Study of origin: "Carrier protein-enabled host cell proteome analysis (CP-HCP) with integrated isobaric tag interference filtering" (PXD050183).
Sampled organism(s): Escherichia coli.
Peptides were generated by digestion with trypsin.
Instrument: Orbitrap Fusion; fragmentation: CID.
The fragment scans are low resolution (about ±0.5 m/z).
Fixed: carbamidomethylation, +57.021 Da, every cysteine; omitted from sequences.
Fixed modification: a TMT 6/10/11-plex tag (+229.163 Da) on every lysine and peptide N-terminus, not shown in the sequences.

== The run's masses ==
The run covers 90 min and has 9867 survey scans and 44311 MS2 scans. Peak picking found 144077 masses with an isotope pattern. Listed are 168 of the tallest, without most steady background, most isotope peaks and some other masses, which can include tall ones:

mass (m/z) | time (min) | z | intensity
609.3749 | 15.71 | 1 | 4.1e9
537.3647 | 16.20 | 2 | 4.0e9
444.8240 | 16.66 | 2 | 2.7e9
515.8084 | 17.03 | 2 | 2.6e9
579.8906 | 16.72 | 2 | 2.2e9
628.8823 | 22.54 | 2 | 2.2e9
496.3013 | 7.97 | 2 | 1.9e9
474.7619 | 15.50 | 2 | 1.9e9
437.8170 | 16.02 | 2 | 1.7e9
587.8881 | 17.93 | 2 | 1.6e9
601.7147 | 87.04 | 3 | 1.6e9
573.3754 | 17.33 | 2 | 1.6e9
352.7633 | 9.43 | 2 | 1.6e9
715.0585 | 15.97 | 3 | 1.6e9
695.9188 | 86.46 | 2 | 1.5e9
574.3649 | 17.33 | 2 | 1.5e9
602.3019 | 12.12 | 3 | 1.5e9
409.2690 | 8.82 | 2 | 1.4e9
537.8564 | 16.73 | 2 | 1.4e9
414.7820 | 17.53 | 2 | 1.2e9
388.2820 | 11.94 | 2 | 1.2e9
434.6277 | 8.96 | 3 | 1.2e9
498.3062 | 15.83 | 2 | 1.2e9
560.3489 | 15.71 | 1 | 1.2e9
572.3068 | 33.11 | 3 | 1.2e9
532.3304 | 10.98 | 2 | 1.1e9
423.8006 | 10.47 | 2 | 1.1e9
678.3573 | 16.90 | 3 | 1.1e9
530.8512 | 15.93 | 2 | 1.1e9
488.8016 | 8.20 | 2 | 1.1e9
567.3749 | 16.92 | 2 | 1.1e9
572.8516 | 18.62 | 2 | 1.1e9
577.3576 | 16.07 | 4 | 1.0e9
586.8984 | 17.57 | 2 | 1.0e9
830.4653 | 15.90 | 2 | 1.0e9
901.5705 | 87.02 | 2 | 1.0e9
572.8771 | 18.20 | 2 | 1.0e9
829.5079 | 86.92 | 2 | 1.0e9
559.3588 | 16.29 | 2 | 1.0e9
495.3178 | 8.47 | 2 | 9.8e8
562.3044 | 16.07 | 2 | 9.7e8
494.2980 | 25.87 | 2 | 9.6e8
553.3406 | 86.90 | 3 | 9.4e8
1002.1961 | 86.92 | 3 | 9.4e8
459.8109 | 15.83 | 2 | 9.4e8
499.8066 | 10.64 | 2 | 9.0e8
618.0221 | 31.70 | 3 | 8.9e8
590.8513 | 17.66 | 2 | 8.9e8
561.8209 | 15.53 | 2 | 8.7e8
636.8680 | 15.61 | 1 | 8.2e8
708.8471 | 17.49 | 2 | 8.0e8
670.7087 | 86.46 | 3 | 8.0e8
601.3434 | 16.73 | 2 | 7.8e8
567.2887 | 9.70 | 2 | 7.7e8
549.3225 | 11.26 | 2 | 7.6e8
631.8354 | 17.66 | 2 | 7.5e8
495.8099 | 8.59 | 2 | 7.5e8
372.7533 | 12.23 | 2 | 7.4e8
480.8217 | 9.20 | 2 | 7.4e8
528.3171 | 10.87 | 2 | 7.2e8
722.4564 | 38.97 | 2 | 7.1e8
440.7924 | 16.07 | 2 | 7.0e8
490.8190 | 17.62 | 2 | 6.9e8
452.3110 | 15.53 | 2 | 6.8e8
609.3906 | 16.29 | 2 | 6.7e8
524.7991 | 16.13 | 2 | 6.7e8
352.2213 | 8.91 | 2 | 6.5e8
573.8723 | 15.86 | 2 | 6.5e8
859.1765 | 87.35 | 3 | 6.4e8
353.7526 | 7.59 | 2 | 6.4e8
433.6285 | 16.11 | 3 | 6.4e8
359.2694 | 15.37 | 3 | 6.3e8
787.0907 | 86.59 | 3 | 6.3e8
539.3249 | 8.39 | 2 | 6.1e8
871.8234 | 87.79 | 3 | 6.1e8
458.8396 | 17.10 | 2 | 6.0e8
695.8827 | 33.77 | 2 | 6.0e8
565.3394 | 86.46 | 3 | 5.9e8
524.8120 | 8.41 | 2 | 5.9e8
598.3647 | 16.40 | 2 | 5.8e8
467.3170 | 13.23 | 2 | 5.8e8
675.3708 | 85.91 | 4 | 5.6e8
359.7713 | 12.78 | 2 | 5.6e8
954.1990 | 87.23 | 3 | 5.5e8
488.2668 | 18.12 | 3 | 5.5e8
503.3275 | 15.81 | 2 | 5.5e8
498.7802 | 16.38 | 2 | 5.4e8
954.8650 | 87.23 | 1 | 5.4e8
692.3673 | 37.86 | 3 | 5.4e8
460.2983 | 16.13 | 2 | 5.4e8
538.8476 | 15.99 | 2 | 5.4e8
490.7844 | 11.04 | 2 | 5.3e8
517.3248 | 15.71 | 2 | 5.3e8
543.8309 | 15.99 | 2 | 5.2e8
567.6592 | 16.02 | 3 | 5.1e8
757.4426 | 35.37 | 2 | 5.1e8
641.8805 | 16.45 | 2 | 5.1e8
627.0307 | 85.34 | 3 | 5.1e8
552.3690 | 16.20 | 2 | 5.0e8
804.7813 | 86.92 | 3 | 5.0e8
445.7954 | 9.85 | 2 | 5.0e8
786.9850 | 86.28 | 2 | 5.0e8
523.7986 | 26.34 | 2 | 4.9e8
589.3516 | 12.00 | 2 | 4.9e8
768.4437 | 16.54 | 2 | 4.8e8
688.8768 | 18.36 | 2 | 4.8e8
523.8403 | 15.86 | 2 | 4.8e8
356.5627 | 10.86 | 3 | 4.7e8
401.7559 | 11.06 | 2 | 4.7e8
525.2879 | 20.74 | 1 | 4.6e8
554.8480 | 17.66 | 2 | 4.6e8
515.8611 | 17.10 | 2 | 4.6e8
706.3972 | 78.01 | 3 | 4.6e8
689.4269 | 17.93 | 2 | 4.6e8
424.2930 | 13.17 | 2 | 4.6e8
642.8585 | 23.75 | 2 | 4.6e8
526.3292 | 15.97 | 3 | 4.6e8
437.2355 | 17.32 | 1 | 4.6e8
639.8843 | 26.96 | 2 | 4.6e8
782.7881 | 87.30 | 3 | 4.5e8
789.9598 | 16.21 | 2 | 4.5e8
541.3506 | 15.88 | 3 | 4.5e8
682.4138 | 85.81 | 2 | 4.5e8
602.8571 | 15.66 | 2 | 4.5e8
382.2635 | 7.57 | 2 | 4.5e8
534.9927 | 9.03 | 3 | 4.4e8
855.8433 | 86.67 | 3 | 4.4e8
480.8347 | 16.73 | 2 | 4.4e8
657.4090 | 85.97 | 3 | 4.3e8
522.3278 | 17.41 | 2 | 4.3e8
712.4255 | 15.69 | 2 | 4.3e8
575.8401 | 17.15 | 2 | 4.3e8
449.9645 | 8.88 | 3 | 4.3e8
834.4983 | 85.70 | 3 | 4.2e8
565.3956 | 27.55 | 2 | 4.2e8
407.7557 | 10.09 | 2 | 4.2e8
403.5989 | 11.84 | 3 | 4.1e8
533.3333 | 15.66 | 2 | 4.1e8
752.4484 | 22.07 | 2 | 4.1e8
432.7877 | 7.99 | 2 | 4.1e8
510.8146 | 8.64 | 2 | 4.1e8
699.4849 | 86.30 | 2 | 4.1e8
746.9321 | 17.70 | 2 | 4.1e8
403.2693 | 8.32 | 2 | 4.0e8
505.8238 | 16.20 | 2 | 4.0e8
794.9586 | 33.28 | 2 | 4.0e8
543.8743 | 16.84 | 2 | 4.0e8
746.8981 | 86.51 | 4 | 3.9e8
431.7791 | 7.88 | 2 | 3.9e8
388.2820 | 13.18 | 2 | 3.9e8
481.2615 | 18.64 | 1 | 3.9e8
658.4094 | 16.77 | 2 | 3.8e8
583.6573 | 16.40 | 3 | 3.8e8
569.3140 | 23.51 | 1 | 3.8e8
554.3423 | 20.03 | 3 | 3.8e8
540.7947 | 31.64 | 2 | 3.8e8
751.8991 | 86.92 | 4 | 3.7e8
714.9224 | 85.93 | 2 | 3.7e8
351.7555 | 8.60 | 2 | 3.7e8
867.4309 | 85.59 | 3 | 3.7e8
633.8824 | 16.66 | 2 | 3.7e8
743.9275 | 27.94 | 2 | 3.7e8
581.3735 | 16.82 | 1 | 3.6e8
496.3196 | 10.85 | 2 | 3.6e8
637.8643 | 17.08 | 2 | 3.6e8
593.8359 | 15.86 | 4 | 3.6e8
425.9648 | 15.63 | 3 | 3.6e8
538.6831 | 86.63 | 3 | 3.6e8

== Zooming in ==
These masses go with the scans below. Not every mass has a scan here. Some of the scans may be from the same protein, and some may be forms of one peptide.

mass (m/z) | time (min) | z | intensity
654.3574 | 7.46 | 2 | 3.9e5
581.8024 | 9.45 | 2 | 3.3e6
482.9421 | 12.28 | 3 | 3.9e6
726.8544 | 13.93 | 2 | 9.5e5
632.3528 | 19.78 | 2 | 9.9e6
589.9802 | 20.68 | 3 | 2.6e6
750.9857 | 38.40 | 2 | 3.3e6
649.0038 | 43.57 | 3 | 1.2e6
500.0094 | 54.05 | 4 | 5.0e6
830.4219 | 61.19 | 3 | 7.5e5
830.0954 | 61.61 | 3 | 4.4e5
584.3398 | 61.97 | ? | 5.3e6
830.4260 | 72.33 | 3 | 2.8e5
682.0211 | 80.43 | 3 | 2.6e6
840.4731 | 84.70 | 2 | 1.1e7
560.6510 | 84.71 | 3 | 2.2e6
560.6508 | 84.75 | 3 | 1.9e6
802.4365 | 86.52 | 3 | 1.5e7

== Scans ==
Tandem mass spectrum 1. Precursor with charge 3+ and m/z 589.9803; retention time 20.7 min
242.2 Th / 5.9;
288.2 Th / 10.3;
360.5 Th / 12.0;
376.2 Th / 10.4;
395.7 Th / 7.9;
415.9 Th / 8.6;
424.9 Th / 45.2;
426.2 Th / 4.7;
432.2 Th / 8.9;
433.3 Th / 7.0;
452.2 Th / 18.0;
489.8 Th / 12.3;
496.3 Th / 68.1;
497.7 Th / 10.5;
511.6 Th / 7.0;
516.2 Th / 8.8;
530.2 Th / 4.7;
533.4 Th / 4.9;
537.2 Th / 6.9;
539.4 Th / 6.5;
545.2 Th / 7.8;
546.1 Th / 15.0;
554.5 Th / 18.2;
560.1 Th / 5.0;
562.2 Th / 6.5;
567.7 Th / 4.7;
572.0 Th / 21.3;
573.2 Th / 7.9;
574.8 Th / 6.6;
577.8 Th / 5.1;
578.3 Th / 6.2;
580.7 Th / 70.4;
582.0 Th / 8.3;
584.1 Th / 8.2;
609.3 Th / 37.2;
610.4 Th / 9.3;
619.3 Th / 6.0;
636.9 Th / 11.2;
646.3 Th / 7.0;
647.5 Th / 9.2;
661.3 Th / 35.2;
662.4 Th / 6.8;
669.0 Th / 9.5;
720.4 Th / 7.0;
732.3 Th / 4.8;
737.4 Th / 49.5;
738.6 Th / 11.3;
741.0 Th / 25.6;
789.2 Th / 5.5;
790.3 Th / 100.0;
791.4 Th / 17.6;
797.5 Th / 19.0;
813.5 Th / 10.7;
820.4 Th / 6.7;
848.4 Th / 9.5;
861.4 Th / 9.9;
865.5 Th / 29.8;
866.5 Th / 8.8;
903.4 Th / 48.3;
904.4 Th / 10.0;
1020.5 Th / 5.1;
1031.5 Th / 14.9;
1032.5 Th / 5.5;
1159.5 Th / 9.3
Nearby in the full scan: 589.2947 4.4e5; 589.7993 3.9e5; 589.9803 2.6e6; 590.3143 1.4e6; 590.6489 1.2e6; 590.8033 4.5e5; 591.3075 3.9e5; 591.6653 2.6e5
Possible sequences:
* SDNDELQQIAHLR - confident
Labelled peaks: 288.2: y2+, 496.3: y4+, 609.3: y5+, 737.4: y6+, 865.5: y7+, 489.8: y8++, 554.5: y9++, 669.0: y11++, 432.2: b2+, 661.3: b4+, 790.3: b5+, 903.4: b6+, 452.2: b6++, 1031.5: b7+, 516.2: b7++, 1159.5: b8+, 580.7: b8++, 636.9: b9++, 741.0: b11++, 797.5: b12++, 720.4: y6-NH3+, 584.1: p-H2O+++, 610.4: y5+ iso1, 662.4: b4+ iso1, 791.4: b5+ iso1, 866.5: y7+ iso1, 904.4: b6+ iso1, 1032.5: b7+ iso1

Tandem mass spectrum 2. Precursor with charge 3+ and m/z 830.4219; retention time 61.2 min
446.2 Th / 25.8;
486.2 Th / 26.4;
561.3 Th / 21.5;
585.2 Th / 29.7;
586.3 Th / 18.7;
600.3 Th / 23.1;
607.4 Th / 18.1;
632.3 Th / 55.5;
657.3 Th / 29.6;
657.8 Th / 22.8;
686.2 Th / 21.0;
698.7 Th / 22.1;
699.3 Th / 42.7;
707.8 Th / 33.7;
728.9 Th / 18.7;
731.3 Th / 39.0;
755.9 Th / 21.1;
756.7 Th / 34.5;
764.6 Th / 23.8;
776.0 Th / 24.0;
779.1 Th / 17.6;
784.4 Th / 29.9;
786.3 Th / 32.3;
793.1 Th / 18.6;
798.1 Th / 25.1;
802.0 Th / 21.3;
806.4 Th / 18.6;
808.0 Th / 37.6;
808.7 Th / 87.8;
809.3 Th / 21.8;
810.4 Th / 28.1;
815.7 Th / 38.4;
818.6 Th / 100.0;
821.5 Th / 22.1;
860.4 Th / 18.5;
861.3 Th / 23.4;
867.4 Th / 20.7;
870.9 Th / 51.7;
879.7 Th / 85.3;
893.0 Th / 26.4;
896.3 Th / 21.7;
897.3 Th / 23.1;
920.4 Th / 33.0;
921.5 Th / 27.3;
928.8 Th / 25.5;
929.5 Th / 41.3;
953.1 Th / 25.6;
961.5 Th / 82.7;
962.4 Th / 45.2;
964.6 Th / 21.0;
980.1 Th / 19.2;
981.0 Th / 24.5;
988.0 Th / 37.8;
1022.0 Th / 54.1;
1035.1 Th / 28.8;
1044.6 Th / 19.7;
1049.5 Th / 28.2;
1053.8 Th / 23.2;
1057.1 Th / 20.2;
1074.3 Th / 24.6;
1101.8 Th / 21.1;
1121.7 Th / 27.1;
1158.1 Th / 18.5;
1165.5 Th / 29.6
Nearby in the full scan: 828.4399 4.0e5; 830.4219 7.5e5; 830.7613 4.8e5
Possible sequences:
* FAHSNGQLN(+0.98)DTLTEVADGTLR - tentative
* FAHSN(+0.98)GQLNDTLTEVADGTLR - doubtful
* FAHSNGQ(+0.98)LNDTLTEVADGTLR - doubtful
Labelled peaks (best match): 446.2: y4+, 561.3: y5+, 632.3: y6+, 731.3: y7+, 860.4: y8+, 961.5: y9+, 953.1: y18++, 1022.0: y19++, 1057.1: y20++, 585.2: b3+, 786.3: b5+, 486.2: b7++, 600.3: b9++, 657.8: b10++, 815.7: b13++, 879.7: b14++, 929.5: b15++, 1101.8: b19++, 1158.1: b20++, 755.9: b12-H2O++, 806.4: b13-H2O++, 870.9: b14-H2O++, 920.4: b15-H2O++, 962.4: y9+ iso1

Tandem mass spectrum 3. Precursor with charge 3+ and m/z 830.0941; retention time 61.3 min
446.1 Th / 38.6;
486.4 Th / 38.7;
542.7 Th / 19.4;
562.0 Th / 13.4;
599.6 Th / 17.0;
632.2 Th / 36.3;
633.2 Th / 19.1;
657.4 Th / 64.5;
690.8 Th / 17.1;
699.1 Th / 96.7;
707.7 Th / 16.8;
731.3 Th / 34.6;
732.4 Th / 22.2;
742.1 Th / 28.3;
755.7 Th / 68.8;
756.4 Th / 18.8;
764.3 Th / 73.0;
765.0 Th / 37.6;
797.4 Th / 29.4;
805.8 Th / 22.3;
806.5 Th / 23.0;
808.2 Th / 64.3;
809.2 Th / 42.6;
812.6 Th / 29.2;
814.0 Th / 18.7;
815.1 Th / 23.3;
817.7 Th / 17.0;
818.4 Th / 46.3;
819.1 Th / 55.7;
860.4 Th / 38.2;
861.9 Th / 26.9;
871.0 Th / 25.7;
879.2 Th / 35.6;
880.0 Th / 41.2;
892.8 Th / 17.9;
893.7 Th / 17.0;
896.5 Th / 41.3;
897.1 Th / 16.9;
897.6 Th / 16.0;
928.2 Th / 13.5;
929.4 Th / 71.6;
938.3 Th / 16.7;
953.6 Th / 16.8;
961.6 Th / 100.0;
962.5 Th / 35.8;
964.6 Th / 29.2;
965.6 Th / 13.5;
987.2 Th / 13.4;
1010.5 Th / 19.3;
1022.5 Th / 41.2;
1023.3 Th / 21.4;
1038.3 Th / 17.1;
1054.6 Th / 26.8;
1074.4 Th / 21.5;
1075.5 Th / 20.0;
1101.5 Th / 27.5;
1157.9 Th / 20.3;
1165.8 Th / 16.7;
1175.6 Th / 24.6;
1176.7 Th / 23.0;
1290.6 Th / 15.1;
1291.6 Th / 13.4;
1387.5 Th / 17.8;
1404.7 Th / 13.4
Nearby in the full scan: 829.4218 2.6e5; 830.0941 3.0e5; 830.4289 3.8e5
Possible sequences:
* FAHSNGQLNDTLTEVADGTLR - confident
Labelled peaks: 446.1: y4+, 632.2: y6+, 731.3: y7+, 860.4: y8+, 961.6: y9+, 1074.4: y10+, 1175.6: y11+, 1290.6: y12+, 1404.7: y13+, 486.4: b7++, 542.7: b8++, 657.4: b10++, 707.7: b11++, 764.3: b12++, 815.1: b13++, 879.2: b14++, 929.4: b15++, 964.6: b16++, 1022.5: b17++, 1101.5: b19++, 1157.9: b20++, 805.8: b13-H2O++, 633.2: y6+ iso1, 962.5: y9+ iso1, 1176.7: y11+ iso1, 1291.6: y12+ iso1

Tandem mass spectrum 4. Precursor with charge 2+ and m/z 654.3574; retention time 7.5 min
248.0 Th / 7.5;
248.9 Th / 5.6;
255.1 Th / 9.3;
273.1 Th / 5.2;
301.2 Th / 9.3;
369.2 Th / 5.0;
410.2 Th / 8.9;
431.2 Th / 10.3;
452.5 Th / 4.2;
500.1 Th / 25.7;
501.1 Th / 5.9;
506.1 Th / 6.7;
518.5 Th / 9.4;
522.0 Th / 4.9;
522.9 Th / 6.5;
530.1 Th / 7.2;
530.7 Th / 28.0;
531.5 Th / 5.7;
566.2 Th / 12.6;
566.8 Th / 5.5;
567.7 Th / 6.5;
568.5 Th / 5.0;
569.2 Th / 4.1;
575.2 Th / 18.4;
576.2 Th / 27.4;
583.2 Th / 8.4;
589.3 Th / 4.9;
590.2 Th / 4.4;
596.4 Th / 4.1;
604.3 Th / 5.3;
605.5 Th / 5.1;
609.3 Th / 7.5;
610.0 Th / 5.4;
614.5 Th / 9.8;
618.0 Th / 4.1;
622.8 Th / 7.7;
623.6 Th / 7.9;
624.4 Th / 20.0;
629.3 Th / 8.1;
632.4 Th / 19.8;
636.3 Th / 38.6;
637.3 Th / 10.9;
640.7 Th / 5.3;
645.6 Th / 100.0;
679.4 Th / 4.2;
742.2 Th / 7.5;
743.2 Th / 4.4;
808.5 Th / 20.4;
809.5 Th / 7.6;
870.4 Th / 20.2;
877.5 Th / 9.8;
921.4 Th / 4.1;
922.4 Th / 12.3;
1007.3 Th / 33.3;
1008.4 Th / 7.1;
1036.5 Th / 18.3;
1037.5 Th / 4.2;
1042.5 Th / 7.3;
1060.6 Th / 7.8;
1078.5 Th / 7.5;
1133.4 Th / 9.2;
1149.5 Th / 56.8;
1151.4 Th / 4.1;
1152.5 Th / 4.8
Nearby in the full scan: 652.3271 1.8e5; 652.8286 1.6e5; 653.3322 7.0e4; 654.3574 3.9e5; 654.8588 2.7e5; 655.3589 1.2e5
Possible sequences:
* AHQIENNPR - confident
Labelled peaks: 500.1: y4+, 629.3: y5+, 742.2: y6+, 870.4: y7+, 1007.3: y8+, 301.2: b1+, 566.2: b3+, 679.4: b4+, 808.5: b5+, 922.4: b6+, 1036.5: b7+, 1133.4: b8+, 255.1: y2-NH3+, 369.2: y3-NH3+, 273.1: a1+, 410.2: a2+, 645.6: p-H2O++, 501.1: y4+ iso1, 743.2: y6+ iso1, 809.5: b5+ iso1, 1037.5: b7+ iso1

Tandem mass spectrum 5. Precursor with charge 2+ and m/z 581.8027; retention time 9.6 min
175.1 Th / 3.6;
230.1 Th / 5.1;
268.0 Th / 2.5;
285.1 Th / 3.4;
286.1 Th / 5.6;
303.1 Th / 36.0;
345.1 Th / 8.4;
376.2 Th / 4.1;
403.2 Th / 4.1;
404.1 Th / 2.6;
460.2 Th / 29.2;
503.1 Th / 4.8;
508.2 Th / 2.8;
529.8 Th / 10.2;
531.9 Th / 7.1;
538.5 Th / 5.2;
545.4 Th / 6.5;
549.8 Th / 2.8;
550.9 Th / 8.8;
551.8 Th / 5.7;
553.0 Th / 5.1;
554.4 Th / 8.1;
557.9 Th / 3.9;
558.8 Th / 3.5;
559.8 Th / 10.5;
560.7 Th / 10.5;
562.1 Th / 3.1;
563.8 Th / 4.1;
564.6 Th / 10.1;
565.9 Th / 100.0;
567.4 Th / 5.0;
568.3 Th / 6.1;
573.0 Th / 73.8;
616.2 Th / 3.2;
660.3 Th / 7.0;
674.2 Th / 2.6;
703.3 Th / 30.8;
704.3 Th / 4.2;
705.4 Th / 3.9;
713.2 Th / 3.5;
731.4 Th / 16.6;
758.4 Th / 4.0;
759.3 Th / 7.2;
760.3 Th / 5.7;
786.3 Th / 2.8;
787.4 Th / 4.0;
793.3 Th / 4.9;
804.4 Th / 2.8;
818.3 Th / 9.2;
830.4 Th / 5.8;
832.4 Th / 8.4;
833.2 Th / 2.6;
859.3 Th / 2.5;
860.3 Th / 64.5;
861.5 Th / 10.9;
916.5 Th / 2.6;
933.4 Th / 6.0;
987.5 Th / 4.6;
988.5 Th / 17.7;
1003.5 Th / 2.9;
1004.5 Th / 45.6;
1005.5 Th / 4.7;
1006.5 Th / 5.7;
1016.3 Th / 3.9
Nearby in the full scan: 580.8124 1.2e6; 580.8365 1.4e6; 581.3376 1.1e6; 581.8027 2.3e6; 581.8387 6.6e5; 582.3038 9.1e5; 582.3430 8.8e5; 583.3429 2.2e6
Possible sequences:
* DDLSAEQR - confident
Labelled peaks: 175.1: y1+, 303.1: y2+, 703.3: y6+, 818.3: y7+, 345.1: b1+, 460.2: b2+, 660.3: b4+, 731.4: b5+, 860.3: b6+, 988.5: b7+, 285.1: y2-H2O+, 286.1: y2-NH3+, 832.4: a6+, 573.0: p-H2O++, 704.3: y6+ iso1, 861.5: b6+ iso1

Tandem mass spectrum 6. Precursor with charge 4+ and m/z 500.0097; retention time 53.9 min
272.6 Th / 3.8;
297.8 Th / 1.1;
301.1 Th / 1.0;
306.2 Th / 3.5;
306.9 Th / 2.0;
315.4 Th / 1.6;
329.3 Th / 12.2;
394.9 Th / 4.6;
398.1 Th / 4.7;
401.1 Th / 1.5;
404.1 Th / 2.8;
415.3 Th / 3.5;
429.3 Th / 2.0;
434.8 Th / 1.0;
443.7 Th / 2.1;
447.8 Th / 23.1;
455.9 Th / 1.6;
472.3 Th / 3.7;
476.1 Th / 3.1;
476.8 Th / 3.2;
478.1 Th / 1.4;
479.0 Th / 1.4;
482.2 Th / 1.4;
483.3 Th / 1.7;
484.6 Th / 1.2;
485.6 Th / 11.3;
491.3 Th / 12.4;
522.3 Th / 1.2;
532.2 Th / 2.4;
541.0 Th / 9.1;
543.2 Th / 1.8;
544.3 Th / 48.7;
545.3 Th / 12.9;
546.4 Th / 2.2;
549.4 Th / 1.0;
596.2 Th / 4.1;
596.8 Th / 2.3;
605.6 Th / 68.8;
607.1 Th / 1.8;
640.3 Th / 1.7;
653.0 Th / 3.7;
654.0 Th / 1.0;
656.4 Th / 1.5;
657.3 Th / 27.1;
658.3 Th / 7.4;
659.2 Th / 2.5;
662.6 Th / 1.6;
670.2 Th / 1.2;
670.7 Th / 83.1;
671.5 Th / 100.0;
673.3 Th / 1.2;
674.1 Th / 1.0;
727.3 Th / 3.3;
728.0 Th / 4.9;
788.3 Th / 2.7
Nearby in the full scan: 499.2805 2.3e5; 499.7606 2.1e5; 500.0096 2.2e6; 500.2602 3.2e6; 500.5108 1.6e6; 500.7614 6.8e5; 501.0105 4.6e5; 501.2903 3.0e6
Possible sequences:
* ANELMEEFHIEHLR - confident
Labelled peaks: 541.0: y8++, 605.6: y9++, 670.7: y10++, 447.8: y10+++, 727.3: y11++, 485.6: y11+++, 415.3: b2+, 544.3: b3+, 657.3: b4+, 329.3: b4++, 788.3: b5+, 545.3: b3+ iso1, 658.3: b4+ iso1

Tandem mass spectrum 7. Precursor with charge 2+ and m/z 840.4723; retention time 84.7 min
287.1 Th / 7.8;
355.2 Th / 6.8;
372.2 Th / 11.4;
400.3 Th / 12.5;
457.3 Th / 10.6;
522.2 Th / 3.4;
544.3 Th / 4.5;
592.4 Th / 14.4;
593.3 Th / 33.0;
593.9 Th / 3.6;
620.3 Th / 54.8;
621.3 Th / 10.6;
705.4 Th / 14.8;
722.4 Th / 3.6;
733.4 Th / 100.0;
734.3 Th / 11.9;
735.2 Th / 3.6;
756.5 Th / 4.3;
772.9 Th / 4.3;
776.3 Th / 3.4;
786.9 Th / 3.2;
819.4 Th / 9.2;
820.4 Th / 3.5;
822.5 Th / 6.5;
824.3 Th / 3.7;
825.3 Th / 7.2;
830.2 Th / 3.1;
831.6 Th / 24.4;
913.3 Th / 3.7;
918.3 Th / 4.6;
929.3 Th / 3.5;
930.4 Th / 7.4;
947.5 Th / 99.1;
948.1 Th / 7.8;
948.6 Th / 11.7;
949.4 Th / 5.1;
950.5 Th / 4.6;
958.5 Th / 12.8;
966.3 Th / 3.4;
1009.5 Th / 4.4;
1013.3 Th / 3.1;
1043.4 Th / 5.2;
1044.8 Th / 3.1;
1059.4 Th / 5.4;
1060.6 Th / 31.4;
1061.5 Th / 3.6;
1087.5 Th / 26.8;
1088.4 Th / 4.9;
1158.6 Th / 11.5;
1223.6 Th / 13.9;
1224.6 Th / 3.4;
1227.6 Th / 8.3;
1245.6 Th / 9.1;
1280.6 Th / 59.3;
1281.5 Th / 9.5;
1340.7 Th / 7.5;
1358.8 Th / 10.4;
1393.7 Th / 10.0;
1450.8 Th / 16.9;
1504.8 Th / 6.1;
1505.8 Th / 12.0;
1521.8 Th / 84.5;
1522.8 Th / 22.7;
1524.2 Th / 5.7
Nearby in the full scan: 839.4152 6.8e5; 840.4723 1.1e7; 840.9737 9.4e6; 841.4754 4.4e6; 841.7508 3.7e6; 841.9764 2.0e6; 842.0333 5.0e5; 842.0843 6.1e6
Possible sequences:
* GIGYLPQEASIFR - confident
Labelled peaks: 522.2: y4+, 593.3: y5+, 722.4: y6+, 947.5: y8+, 1060.6: y9+, 1223.6: y10+, 1280.6: y11+, 1393.7: y12+, 287.1: b1+, 400.3: b2+, 457.3: b3+, 620.3: b4+, 733.4: b5+, 958.5: b7+, 1087.5: b8+, 1158.6: b9+, 1245.6: b10+, 1358.8: b11+, 1505.8: b12+, 1043.4: y9-NH3+, 1227.6: b10-H2O+, 1340.7: b11-H2O+, 372.2: a2+, 592.4: a4+, 705.4: a5+, 831.6: p-H2O++, 621.3: b4+ iso1, 734.3: b5+ iso1, 1061.5: y9+ iso1, 1088.4: b8+ iso1, 1224.6: y10+ iso1, 1281.5: y11+ iso1

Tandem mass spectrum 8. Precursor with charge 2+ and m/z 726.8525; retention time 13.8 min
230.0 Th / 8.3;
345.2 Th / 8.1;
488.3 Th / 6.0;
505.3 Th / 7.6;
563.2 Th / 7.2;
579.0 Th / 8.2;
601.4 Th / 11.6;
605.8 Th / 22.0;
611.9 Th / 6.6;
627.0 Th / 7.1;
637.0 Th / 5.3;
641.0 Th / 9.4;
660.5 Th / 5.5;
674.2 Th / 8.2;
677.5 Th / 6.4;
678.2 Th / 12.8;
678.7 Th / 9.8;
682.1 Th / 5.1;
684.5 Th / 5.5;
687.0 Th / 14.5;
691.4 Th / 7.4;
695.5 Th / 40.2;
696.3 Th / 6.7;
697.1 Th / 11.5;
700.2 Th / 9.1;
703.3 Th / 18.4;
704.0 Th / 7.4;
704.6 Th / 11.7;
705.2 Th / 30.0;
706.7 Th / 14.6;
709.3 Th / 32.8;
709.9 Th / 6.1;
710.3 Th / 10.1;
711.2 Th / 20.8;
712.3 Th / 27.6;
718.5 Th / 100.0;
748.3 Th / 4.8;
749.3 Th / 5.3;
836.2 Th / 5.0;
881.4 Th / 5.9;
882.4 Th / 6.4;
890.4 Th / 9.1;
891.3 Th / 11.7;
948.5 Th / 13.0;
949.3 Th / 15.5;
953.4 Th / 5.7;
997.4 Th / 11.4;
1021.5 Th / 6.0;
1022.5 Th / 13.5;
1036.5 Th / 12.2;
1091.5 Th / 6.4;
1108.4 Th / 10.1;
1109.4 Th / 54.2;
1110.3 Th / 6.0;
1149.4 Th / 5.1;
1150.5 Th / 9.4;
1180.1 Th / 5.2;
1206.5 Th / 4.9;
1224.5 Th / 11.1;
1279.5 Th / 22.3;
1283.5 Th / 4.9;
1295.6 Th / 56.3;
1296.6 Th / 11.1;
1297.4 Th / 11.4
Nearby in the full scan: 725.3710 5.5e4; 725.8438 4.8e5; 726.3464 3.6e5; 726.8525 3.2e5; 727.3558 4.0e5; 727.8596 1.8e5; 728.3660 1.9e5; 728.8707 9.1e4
Possible sequences:
* DSMGQSLSGGER - confident
Labelled peaks: 505.3: y5+, 705.2: y7+, 890.4: y9+, 1021.5: y10+, 1108.4: y11+, 345.2: b1+, 563.2: b3+, 748.3: b5+, 948.5: b7+, 1149.4: b10+, 488.3: y5-NH3+, 601.4: y6-NH3+, 1091.5: y11-NH3+

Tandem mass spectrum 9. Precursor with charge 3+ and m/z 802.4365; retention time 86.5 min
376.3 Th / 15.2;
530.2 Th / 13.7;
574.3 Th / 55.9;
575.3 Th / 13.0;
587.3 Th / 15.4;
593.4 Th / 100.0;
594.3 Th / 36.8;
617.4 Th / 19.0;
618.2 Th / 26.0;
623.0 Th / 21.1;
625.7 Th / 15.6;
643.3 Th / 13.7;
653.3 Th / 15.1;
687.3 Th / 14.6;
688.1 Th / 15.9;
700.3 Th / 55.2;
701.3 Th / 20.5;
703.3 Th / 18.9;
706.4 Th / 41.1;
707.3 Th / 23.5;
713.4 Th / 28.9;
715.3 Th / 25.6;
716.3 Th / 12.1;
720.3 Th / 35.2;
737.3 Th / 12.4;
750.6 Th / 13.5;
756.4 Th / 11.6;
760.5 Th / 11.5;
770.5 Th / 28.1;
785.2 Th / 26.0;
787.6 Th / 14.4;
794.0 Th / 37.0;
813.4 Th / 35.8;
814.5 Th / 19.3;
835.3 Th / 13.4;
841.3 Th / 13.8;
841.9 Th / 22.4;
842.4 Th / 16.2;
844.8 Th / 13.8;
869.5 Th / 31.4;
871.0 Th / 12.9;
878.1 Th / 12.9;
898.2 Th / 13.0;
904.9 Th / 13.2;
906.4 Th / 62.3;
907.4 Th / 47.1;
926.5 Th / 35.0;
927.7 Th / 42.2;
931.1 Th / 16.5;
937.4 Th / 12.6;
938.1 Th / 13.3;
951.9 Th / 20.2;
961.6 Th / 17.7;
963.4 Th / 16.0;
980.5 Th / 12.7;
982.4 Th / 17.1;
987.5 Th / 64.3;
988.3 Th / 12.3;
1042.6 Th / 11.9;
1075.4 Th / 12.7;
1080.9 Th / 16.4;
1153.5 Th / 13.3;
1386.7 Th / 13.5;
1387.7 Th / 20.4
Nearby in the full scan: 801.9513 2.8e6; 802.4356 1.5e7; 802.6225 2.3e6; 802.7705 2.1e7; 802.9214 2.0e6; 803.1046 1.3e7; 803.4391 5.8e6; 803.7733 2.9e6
Possible sequences:
* DAGNIIIDDDDISLLPLHAR - confident
Labelled peaks: 593.4: y5+, 706.4: y6+, 906.4: y8+, 587.3: b4+, 700.3: b5+, 813.4: b6+, 926.5: b7+, 1386.7: b11+, 750.6: b12++, 794.0: b13++, 1080.9: b18++, 898.2: b15-H2O++, 594.3: y5+ iso1, 701.3: b5+ iso1, 707.3: y6+ iso1, 814.5: b6+ iso1

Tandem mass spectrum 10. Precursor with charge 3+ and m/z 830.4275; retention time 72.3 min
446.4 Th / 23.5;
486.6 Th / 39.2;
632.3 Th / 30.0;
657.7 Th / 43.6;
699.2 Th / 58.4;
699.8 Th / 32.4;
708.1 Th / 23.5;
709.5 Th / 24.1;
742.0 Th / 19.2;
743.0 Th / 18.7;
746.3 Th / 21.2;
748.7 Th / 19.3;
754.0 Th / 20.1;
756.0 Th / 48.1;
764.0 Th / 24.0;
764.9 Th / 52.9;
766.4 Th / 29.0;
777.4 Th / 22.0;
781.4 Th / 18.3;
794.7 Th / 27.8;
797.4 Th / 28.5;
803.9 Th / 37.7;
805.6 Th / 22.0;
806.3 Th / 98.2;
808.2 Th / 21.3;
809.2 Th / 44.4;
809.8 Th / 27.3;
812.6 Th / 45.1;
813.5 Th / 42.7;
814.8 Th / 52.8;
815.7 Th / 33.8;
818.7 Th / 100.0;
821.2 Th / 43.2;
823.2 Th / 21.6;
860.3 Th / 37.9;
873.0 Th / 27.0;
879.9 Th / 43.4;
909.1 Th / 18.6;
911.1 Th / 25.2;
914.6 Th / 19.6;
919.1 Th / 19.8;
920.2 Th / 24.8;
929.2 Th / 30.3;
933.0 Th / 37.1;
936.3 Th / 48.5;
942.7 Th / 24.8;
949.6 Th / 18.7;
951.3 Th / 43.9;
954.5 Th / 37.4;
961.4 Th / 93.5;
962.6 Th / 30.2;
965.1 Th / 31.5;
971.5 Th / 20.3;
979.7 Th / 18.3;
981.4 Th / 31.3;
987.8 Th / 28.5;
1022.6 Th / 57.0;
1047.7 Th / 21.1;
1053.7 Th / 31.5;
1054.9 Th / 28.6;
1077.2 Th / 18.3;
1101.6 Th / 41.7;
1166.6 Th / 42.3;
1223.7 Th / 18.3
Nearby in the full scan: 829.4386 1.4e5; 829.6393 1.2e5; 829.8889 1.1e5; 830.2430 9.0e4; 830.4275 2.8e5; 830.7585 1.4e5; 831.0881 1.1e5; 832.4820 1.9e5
Relative to scan 3, this peptide measures about 1.00 Da heavier. Shared peaks include that scan's b10++, b16++, b17++, b19++, y4+, y6+, y8+ and y9+.
Possible sequences:
* FAHSN(+0.98)GQLNDTLTEVADGTLR - leaning
* FAHSNGQLN(+0.98)DTLTEVADGTLR - doubtful
* FAHSNGQ(+0.98)LNDTLTEVADGTLR - doubtful
Labelled peaks (best match): 446.4: y4+, 632.3: y6+, 860.3: y8+, 961.4: y9+, 657.7: b10++, 764.9: b12++, 879.9: b14++, 965.1: b16++, 1022.6: b17++, 1101.6: b19++, 962.6: y9+ iso1

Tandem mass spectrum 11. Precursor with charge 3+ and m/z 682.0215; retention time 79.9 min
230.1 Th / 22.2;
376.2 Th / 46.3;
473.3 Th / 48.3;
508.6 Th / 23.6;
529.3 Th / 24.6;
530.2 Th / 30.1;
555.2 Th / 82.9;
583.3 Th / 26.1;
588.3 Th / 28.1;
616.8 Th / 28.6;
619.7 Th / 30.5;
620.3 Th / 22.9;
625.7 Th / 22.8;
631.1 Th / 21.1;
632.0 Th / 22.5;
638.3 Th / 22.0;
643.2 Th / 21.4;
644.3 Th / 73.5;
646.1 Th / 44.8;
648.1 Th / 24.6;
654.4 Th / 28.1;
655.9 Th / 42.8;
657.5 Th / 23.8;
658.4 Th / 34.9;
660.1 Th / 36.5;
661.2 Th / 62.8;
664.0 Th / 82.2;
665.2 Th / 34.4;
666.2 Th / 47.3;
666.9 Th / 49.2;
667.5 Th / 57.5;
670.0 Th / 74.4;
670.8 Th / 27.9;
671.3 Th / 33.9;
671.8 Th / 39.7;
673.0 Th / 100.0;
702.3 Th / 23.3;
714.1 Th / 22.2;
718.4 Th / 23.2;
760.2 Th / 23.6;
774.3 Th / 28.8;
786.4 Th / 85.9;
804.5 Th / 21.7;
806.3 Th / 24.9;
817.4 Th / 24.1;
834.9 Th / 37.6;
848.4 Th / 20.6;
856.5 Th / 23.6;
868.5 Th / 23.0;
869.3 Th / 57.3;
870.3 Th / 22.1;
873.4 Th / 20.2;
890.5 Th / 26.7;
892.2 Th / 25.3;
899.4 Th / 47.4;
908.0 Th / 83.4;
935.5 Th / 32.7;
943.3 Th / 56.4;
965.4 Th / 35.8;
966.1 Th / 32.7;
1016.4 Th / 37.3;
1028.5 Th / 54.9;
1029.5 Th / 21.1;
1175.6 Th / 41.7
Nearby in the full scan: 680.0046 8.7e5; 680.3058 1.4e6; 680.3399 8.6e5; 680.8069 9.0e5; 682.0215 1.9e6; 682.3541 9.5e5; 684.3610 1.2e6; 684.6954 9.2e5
Possible sequences:
* VSLEQIEFWQGGEHR - confident
Labelled peaks: 555.2: y5+, 869.3: y7+, 1016.4: y8+, 508.6: y8++, 529.3: b3+, 658.4: b4+, 786.4: b5+, 899.4: b6+, 1028.5: b7+, 1175.6: b8+, 588.3: b8++, 774.3: b11++, 935.5: b14++, 870.3: y7+ iso1, 1029.5: b7+ iso1

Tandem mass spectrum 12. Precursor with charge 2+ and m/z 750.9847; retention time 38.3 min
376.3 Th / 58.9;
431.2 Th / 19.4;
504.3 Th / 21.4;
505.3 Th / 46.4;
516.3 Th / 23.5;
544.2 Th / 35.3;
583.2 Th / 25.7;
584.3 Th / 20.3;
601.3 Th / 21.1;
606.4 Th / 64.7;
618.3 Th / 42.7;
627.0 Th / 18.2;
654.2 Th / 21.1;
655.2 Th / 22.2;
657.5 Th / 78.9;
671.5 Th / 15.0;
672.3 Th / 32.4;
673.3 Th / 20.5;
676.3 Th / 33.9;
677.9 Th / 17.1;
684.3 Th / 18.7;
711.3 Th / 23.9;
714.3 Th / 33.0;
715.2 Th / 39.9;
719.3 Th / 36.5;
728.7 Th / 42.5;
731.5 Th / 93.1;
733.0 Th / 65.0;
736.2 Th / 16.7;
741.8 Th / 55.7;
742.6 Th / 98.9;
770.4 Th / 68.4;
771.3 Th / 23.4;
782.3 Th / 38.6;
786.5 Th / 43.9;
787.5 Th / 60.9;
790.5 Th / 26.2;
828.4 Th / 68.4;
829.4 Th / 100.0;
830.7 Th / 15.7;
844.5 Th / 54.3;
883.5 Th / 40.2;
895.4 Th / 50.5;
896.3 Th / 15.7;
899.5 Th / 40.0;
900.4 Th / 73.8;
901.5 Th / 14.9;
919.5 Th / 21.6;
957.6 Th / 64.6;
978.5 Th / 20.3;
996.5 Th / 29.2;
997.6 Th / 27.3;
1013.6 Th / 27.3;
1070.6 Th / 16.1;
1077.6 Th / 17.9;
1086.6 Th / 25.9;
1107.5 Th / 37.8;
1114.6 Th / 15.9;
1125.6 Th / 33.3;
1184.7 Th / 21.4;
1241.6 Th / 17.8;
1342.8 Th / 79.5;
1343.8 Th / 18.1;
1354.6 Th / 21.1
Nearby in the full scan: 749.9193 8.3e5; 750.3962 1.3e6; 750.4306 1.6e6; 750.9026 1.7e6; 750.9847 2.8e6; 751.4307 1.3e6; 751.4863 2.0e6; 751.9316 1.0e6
Possible sequences:
* SNILIINGAK - confident
Labelled peaks: 376.3: y1+, 504.3: y3+, 618.3: y4+, 731.5: y5+, 844.5: y6+, 957.6: y7+, 1070.6: y8+, 1184.7: y9+, 431.2: b2+, 544.2: b3+, 657.5: b4+, 770.4: b5+, 883.5: b6+, 1125.6: b9+, 601.3: y4-NH3+, 516.3: a3+, 741.8: p-H2O++, 771.3: b5+ iso1

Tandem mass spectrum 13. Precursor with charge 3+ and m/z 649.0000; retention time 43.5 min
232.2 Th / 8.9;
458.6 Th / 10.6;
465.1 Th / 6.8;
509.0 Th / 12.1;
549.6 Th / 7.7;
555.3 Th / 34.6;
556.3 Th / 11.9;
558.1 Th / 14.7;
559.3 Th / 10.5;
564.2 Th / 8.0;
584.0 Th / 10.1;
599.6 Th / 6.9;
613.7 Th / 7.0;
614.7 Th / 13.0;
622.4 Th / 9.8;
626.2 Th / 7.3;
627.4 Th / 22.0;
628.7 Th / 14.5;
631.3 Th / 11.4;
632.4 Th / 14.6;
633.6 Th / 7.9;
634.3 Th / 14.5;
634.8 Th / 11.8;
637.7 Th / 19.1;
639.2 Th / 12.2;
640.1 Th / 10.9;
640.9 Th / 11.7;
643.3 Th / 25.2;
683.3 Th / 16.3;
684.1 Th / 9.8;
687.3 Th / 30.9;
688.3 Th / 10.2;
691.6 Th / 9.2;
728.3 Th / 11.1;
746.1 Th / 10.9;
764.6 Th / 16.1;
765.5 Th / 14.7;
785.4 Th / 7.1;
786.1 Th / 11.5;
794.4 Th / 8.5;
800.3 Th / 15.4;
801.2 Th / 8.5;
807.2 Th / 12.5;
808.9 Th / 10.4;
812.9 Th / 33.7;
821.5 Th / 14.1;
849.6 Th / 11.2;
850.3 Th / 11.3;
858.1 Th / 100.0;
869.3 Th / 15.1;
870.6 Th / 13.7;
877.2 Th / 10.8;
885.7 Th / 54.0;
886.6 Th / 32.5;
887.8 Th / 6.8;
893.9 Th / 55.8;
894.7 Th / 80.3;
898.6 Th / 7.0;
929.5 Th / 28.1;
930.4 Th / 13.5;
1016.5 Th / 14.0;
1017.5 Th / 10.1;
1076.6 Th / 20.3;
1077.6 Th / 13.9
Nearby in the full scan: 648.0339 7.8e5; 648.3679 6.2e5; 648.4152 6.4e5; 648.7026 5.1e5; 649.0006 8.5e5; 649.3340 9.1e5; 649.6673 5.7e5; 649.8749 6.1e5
Compared with scan 11, this peptide measures about 99.06 Da lighter. Recurring here: that scan's y5+, y7+, y8+ and y8++. Moved by the same mass, divided by the ion's charge: scan 11's b4+ to 559.3 (b3+ here), b5+ to 687.3 (b4+ here), b7+ to 929.5 (b6+ here), b8+ to 1076.6 (b7+ here), b14++ to 885.7 (b13++ here).
Possible sequences:
* SLEQIEFWQGGEHR - confident
Labelled peaks: 555.3: y5+, 683.3: y6+, 869.3: y7+, 1016.5: y8+, 509.0: y8++, 559.3: b3+, 687.3: b4+, 929.5: b6+, 1076.6: b7+, 885.7: b13++, 564.2: y9-H2O++, 556.3: y5+ iso1, 688.3: b4+ iso1, 930.4: b6+ iso1, 1017.5: y8+ iso1, 1077.6: b7+ iso1

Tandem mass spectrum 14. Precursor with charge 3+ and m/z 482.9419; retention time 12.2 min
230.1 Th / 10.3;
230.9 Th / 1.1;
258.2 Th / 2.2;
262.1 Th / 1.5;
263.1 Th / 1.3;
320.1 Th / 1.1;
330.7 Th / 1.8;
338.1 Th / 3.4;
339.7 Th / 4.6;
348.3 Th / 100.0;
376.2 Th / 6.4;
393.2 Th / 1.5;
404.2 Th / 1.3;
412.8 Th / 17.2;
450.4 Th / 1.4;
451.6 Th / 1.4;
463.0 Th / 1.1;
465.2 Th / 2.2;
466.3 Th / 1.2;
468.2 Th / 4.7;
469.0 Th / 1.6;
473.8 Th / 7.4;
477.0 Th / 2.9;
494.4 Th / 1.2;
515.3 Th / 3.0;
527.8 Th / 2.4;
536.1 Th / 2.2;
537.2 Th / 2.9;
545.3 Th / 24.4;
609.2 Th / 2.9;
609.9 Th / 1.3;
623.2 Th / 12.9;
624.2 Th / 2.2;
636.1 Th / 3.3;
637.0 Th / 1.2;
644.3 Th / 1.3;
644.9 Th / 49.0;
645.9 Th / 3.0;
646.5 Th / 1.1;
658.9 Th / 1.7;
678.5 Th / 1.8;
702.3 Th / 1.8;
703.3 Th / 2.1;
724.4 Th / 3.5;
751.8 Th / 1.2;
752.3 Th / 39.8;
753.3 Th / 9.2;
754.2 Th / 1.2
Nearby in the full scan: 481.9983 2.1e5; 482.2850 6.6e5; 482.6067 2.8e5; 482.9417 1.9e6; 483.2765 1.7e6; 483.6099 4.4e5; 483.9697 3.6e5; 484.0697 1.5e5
Possible sequences:
* YTEEYRK - confident
Labelled peaks: 376.2: y1+, 348.3: y3++, 412.8: y4++, 623.2: b3+, 752.3: b4+, 536.1: b6++, 515.3: y2-NH3+, 624.2: b3+ iso1, 753.3: b4+ iso1

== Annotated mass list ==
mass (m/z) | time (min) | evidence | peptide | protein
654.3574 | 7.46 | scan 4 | AHQIENNPR | pdxH
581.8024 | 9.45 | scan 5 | DDLSAEQR | lptB
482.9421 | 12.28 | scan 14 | YTEEYRK | mdaB
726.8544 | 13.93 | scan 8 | DSMGQSLSGGER | lptB
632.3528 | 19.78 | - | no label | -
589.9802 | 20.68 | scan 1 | SDNDELQQIAHLR | pdxH
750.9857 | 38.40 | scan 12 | SNILIINGAK | mdaB
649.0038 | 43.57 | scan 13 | SLEQIEFWQGGEHR | pdxH
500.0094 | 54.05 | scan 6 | ANELMEEFHIEHLR | lptB
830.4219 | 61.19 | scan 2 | FAHSNGQLN(+0.98)DTLTEVADGTLR (site uncertain) | mdaB
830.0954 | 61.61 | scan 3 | FAHSNGQLNDTLTEVADGTLR | mdaB
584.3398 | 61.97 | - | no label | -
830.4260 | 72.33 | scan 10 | FAHSN(+0.98)GQLNDTLTEVADGTLR (site uncertain) | mdaB
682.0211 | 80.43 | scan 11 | VSLEQIEFWQGGEHR | pdxH
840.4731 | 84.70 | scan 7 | GIGYLPQEASIFR | lptB
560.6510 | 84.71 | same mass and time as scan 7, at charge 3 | GIGYLPQEASIFR | lptB
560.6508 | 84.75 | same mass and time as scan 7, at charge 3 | GIGYLPQEASIFR | lptB
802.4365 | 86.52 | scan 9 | DAGNIIIDDDDISLLPLHAR | lptB

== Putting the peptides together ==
- Scans 1, 4, 11 and 13: 4 peptides of Pyridoxine/pyridoxamine 5'-phosphate oxidase (pdxH, Q8X647). These scans cover residues 2-14, 90-98 and 183-197 of its 218 residues.
- Scans 2, 3, 10, 12 and 14: 3 peptides of NADPH:quinone oxidoreductase MdaB (mdaB, P0AEY7). These scans cover residues 2-11, 13-33 and 180-186 of its 193 residues.
- Scans 5, 6, 7, 8 and 9: 5 peptides of Lipopolysaccharide export system ATP-binding protein LptB (lptB, P0A9V3). These scans cover residues 56-75, 79-91, 107-114 and 118-143 of its 241 residues.